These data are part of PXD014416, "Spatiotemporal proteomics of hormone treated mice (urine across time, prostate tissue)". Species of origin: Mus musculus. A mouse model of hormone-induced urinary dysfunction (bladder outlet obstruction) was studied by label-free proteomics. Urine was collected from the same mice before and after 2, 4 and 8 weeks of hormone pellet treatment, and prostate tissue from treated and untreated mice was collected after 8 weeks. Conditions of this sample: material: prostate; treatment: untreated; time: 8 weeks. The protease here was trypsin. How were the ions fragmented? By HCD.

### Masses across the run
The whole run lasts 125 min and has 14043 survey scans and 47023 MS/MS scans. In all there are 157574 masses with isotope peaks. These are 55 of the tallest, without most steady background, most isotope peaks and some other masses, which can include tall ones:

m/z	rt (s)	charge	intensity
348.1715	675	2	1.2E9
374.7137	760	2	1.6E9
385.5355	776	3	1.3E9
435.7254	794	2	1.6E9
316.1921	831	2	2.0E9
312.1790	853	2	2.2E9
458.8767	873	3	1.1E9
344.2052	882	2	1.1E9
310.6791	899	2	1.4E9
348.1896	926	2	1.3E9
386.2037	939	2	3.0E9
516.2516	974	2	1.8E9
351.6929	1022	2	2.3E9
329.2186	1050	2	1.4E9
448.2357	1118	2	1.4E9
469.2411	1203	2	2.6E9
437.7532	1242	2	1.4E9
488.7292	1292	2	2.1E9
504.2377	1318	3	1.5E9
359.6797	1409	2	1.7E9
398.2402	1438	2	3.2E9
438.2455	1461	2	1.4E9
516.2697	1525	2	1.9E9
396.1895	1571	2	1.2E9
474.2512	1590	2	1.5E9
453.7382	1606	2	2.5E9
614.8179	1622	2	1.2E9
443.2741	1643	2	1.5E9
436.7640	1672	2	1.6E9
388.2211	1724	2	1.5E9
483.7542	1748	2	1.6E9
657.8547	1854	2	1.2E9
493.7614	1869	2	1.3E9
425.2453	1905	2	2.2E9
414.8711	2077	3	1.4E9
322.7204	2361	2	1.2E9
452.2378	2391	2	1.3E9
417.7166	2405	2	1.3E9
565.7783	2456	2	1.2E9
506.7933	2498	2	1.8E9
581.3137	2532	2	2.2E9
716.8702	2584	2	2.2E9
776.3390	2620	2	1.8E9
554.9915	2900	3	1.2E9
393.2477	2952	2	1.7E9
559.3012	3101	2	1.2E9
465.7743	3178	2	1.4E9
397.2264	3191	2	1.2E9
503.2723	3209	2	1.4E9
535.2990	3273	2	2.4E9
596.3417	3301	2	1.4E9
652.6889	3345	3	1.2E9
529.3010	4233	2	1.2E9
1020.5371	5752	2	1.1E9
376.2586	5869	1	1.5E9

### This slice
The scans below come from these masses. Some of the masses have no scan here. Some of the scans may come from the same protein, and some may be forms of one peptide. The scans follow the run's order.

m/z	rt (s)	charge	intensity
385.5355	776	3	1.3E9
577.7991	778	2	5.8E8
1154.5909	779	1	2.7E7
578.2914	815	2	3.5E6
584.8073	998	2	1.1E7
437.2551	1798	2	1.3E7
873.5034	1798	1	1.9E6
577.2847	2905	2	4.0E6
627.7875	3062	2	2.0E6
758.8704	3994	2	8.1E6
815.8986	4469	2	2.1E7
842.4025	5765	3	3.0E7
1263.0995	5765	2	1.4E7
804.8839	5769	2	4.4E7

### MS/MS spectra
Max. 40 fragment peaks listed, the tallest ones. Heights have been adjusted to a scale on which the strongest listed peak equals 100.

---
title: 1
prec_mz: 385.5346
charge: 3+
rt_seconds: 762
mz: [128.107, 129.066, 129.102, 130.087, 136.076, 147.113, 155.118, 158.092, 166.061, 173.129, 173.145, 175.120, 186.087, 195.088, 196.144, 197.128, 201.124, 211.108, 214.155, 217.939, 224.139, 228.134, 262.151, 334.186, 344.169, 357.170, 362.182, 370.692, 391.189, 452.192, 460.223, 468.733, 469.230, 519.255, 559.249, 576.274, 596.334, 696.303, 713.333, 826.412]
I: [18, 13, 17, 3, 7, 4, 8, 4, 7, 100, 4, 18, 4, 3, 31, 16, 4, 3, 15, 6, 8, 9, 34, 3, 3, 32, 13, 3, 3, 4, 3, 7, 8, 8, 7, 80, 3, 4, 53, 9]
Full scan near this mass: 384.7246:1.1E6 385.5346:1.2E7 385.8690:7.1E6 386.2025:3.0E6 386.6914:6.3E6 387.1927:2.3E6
Peptide call: TVQIHGQESR - 0.99
Source protein: Protein-glutamine gamma-glutamyltransferase 4 (Tgm4, Q8BZH1)
Assignments: y1-NH3 at 158.092, a2 at 173.129, y1 at 175.120, GQ internal at 186.087, HG internal at 195.088, b2 at 201.124, VQ internal at 228.134, y2 at 262.151, y6++ at 357.170, y3 at 391.189, HGQE internal at 452.192, y8-H2O++ at 468.733, y8-NH3++ at 469.230, y4 at 519.255, y5-NH3 at 559.249, y5 at 576.274, y6-NH3 at 696.303, y6 at 713.333, y7 at 826.412

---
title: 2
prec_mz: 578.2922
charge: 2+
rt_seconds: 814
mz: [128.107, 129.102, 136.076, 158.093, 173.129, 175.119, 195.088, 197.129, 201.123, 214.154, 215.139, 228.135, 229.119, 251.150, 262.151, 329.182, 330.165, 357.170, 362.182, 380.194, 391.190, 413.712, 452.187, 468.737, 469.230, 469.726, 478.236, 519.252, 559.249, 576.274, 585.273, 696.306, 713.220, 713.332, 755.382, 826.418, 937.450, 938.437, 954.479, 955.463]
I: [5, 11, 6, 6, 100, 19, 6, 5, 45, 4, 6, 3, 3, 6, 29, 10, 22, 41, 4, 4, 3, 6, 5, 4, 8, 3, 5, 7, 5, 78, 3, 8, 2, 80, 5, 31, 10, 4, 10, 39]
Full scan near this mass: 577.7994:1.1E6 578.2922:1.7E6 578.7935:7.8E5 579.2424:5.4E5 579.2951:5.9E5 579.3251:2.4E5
Compared with scan 1, this peptide measures about 0.99 Da heavier. Shared peaks include that scan's y1, y2, y3, y4, y5, y6, y6++ and y7.
Peptide call: TVQ[+0.9840]IHGQESR - 0.99
Source protein: Protein-glutamine gamma-glutamyltransferase 4 (Tgm4, Q8BZH1)
Assignments: y1-NH3 at 158.093, a2 at 173.129, y1 at 175.119, HG internal at 195.088, b2 at 201.123, VQ[+0.9840] internal at 229.119, IH internal at 251.150, y2 at 262.151, b3 at 330.165, y6++ at 357.170, Q[+0.9840]IH internal at 380.194, y3 at 391.190, y7++ at 413.712, HGQE internal at 452.187, y8-H2O++ at 469.230, y8++ at 478.236, y4 at 519.252, y5-NH3 at 559.249, y5 at 576.274, y6-NH3 at 696.306, y6 at 713.332, y7 at 826.418, y8-H2O at 937.450, y8-NH3 at 938.437, y8 at 955.463

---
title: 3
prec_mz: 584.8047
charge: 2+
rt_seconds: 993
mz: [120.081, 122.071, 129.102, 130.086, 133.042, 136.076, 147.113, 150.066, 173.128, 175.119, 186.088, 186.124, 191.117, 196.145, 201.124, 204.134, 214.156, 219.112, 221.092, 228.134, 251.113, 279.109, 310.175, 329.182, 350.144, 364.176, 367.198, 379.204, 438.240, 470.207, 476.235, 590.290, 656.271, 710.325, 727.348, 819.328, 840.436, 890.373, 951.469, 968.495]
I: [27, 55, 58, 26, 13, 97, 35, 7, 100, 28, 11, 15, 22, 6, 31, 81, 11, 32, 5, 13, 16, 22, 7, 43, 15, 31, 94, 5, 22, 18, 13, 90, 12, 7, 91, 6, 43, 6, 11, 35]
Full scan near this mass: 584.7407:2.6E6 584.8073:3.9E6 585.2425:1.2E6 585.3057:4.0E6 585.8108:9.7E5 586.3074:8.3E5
Against scan 1, this peptide measures about 14.01 Da heavier. The peaks in common include that scan's b2 and y1. Shifted by that mass, divided by the ion's charge: that scan's y5 to 590.290, y6 to 727.348, y6++ to 364.176, y7 to 840.436.
Peptide call: TVQIHGQE[+14.0157]SR - 0.85
Source protein: Protein-glutamine gamma-glutamyltransferase 4 (Tgm4, Q8BZH1)
Assignments: a2 at 173.128, y1 at 175.119, GQ internal at 186.088, b2 at 201.124, VQ internal at 228.134, b3 at 329.182, y6++ at 364.176, y8-NH3++ at 476.235, y5 at 590.290, y6-NH3 at 710.325, y6 at 727.348, y7 at 840.436, y8-NH3 at 951.469, y8 at 968.495

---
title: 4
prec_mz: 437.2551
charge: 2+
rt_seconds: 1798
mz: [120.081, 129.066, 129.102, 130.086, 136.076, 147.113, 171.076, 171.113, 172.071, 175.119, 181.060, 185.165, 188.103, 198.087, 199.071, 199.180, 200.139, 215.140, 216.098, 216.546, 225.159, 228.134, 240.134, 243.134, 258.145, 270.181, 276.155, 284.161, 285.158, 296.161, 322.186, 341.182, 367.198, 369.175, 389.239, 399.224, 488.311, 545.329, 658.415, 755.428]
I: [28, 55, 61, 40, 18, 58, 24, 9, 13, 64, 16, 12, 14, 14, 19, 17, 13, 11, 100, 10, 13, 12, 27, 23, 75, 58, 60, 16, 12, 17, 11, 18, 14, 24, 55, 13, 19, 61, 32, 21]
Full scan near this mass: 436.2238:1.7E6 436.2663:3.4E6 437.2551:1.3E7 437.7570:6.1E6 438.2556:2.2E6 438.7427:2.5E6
Peptide call: TNLGVIQ[+0.9840]K - 0.99
Source protein: Protein-glutamine gamma-glutamyltransferase 4 (Tgm4, Q8BZH1)
Assignments: y1-H2O at 129.102, y1-NH3 at 130.086, y1 at 147.113, LG internal at 171.113, a2 at 188.103, b2-H2O at 198.087, b2-NH3 at 199.071, NL-CO internal at 200.139, IQ[+0.9840]-CO internal at 215.140, b2 at 216.098, NL internal at 228.134, IQ[+0.9840] internal at 243.134, y2-H2O at 258.145, LGV internal at 270.181, y2 at 276.155, NLG internal at 285.158, b4-NH3 at 369.175, y3 at 389.239, GVIQ[+0.9840] internal at 399.224, y4 at 488.311, y5 at 545.329, y6 at 658.415, y7-NH3 at 755.428

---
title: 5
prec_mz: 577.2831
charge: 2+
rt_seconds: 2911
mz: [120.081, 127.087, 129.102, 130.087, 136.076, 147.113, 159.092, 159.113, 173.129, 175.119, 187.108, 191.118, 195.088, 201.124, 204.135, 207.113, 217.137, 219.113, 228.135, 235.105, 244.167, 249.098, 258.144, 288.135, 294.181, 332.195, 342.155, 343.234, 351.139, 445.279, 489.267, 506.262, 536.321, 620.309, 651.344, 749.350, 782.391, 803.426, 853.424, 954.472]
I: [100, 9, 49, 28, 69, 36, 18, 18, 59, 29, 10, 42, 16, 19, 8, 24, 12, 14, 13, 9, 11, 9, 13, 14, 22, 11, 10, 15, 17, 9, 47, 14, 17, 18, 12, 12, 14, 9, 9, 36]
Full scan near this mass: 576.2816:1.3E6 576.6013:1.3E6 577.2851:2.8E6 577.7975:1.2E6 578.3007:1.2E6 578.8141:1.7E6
Peptide call: AFSVEMPSTGK - 0.99
Source protein: Protein-glutamine gamma-glutamyltransferase 4 (Tgm4, Q8BZH1)
Assignments: imm. F at 120.081, y1-H2O at 129.102, y1-NH3 at 130.087, y1 at 147.113, y2-NH3 at 187.108, a2 at 191.118, y2 at 204.135, b2 at 219.113, b3-H2O at 288.135, y5 at 489.267, y6 at 620.309, y7 at 749.350

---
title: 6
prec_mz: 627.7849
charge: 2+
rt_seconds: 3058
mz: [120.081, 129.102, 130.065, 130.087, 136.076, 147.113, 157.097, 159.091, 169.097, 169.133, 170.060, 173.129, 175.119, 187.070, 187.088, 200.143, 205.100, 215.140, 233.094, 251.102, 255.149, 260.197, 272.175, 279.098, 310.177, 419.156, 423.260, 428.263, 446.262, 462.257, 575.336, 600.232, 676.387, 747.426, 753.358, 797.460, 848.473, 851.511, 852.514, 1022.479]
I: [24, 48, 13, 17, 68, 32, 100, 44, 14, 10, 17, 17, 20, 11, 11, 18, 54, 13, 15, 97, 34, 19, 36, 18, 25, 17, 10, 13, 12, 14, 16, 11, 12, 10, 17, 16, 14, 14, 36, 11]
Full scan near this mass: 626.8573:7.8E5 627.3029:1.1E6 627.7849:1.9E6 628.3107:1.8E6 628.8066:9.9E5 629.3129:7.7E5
Peptide call: TMDASYYIYK - 0.90
Source protein: Protein-glutamine gamma-glutamyltransferase 4 (Tgm4, Q8BZH1)
Assignments: y1-H2O at 129.102, y1-NH3 at 130.087, imm. Y at 136.076, y1 at 147.113, a2 at 205.100, b2 at 233.094, y2 at 310.177, b4 at 419.156, y3 at 423.260, y8 at 1022.479

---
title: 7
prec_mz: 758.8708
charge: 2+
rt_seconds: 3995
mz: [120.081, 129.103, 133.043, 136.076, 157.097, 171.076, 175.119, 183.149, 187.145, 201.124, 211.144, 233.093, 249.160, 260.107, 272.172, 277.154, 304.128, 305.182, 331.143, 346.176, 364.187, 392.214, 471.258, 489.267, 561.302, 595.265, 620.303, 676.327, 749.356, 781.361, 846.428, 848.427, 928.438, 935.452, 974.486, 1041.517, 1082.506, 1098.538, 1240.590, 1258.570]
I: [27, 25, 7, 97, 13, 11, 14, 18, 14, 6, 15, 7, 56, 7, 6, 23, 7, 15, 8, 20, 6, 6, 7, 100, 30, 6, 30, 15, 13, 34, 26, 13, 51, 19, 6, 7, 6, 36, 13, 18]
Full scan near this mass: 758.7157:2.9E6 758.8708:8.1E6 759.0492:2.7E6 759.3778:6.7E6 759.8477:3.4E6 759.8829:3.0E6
Relative to scan 5, the neutral mass is about 363.18 Da heavier. The peaks in common include scan 5's y5, y6 and y7.
Peptide call: LYSAFSVEMPSTGK - 0.99
Source protein: Protein-glutamine gamma-glutamyltransferase 4 (Tgm4, Q8BZH1)
Assignments: imm. F at 120.081, y1-H2O at 129.103, imm. Y at 136.076, a2 at 249.160, b2 at 277.154, y3 at 305.182, b3-H2O at 346.176, b3 at 364.187, y4 at 392.214, y5-H2O at 471.258, y5 at 489.267, y6 at 620.303, y7 at 749.356, y8 at 848.427, y9 at 935.452, y10 at 1082.506, y12 at 1240.590

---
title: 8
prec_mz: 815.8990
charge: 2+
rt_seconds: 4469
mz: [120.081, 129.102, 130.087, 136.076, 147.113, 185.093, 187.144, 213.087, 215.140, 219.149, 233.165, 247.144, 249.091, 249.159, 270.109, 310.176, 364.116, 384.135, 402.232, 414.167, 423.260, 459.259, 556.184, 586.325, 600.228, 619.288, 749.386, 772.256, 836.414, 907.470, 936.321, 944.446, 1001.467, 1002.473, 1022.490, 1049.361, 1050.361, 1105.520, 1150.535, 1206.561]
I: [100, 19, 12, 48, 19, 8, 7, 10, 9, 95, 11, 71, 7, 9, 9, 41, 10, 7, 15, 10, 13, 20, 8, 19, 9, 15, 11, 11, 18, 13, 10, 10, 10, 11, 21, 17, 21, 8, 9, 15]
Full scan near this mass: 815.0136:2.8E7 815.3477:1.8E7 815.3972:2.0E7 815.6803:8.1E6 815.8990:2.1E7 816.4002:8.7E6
Peptide call: VFLTM[+15.9949]DASYYIYK as its M+1 isotope - 0.99
Source protein: Protein-glutamine gamma-glutamyltransferase 4 (Tgm4, Q8BZH1)
Assignments: imm. F at 120.081, y1-H2O at 129.102, y1-NH3 at 130.087, imm. Y at 136.076, y1 at 147.113, LT-CO internal at 187.144, LT internal at 215.140, a2 at 219.149, b2 at 247.144, TM[+15.9949] internal at 249.091, y2 at 310.176, TM[+15.9949]D internal at 364.116, SYY internal at 414.167, y3 at 423.260, y4 at 586.325, y5 at 749.386, y6 at 836.414, y8 at 1022.490, y9-CH4SO at 1105.520, y10-CH4SO at 1206.561

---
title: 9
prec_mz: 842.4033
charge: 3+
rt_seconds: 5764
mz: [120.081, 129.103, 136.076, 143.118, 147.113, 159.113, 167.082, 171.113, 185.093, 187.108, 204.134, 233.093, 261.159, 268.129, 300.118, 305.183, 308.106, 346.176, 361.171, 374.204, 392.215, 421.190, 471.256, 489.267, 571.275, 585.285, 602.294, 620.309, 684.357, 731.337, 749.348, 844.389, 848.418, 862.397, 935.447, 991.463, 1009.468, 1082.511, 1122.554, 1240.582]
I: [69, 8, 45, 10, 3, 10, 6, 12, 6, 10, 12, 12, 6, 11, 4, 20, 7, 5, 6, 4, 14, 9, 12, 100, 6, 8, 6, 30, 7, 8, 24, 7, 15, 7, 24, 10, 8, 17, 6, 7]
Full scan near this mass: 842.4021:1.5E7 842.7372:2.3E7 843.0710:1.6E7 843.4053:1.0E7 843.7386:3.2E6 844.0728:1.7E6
Relative to scan 7, the neutral mass is about 1008.46 Da heavier. Recurring here: scan 7's y4, y5, y6, y7, y8, y9, y10 and y12.
Peptide call: VATDTTLC[+57.0215]FLYSAFSVEMPSTGK - 0.99
Source protein: Protein-glutamine gamma-glutamyltransferase 4 (Tgm4, Q8BZH1)
Assignments: imm. F at 120.081, y1-H2O at 129.103, imm. Y at 136.076, a2 at 143.118, y1 at 147.113, PS-H2O internal at 167.082, b2 at 171.113, PS internal at 185.093, y2-NH3 at 187.108, y2 at 204.134, FL internal at 261.159, y3 at 305.183, C[+57.0215]F internal at 308.106, y4-H2O at 374.204, y4 at 392.215, LC[+57.0215]F internal at 421.190, y5-H2O at 471.256, y5 at 489.267, b6-H2O at 571.275, y6-H2O at 602.294, y6 at 620.309, b7-H2O at 684.357, y7-H2O at 731.337, y7 at 749.348, b8-H2O at 844.389, y8 at 848.418, b8 at 862.397, y9 at 935.447, b9-H2O at 991.463, b9 at 1009.468, y10 at 1082.511, b10 at 1122.554, y12 at 1240.582

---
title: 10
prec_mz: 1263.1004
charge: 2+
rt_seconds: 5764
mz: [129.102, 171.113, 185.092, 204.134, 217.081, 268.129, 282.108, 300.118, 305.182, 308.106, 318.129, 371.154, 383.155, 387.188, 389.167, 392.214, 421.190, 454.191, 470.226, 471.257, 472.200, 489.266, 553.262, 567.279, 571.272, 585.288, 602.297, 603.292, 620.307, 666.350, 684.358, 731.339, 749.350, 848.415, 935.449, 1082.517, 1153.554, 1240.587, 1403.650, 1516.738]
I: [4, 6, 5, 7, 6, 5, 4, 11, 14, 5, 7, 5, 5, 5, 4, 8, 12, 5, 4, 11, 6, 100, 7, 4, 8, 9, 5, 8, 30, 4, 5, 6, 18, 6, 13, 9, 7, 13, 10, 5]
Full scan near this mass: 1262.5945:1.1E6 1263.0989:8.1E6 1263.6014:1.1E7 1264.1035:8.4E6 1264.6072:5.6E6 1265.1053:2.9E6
Same neutral mass as scan 9, in a different charge state and at about the same time. Shared peaks include scan 9's y4, y5, y6, y7, y8, y9, y10 and y12.
Peptide call: VATDTTLC[+57.0215]FLYSAFSVEMPSTGK - 0.99
Source protein: Protein-glutamine gamma-glutamyltransferase 4 (Tgm4, Q8BZH1)
Assignments: y1-H2O at 129.102, b2 at 171.113, PS internal at 185.092, y2 at 204.134, TD internal at 217.081, TDT-H2O internal at 300.118, y3 at 305.182, C[+57.0215]F internal at 308.106, TDT internal at 318.129, b4 at 387.188, ATDT internal at 389.167, y4 at 392.214, LC[+57.0215]F internal at 421.190, b5-H2O at 470.226, y5-H2O at 471.257, y5 at 489.266, b6-H2O at 571.272, y6-H2O at 602.297, y6 at 620.307, b7-H2O at 684.358, y7-H2O at 731.339, y7 at 749.350, y8 at 848.415, y9 at 935.449, y10 at 1082.517, y11 at 1153.554, y12 at 1240.587, y13 at 1403.650, y14 at 1516.738

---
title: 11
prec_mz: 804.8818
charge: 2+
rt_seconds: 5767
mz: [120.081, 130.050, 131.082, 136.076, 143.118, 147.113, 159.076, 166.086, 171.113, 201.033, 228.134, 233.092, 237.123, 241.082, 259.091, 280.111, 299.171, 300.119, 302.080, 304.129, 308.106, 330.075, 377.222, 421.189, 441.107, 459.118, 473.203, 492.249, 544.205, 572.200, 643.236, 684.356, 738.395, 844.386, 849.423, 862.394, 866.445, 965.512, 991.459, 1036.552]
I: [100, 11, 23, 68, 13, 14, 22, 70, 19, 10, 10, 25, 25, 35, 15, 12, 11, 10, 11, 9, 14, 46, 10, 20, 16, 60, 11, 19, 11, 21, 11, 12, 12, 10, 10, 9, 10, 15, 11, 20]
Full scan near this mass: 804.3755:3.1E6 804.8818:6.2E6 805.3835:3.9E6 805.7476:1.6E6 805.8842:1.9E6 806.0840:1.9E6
Peptide call: VATDTTLC[+57.0215]FLYSAF - 0.80
Source protein: Protein-glutamine gamma-glutamyltransferase 4 (Tgm4, Q8BZH1), if the peptide is right
Assignments: imm. F at 120.081, imm. Y at 136.076, a2 at 143.118, y1 at 166.086, b2 at 171.113, y2 at 237.123, LC[+57.0215]F internal at 421.189, b7-H2O at 684.356, b8-H2O at 844.386, b8 at 862.394, b9-H2O at 991.459

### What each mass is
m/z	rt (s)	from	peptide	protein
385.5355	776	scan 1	TVQIHGQESR	Tgm4
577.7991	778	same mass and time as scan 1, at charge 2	TVQIHGQESR	Tgm4
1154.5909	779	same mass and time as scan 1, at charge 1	TVQIHGQESR	Tgm4
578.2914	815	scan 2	TVQ[+0.9840]IHGQESR	Tgm4
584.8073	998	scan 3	TVQIHGQE[+14.0157]SR	Tgm4
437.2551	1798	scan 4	TNLGVIQ[+0.9840]K	Tgm4
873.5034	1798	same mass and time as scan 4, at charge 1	TNLGVIQ[+0.9840]K	Tgm4
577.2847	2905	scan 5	AFSVEMPSTGK	Tgm4
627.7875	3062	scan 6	TMDASYYIYK	Tgm4
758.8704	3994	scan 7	LYSAFSVEMPSTGK	Tgm4
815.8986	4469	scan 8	VFLTM[+15.9949]DASYYIYK as its M+1 isotope	Tgm4
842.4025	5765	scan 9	VATDTTLC[+57.0215]FLYSAFSVEMPSTGK	Tgm4
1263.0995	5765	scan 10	VATDTTLC[+57.0215]FLYSAFSVEMPSTGK	Tgm4
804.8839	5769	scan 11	VATDTTLC[+57.0215]FLYSAF (uncertain)	Tgm4, if the peptide is right

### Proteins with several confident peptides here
- Scans 1, 2, 3, 4, 5, 6, 7, 8, 9 and 10: 7 peptides of Protein-glutamine gamma-glutamyltransferase 4 (Tgm4, Q8BZH1). These scans cover residues 507-537 and 562-584 of its 670 residues. Scan 11 may belong here too.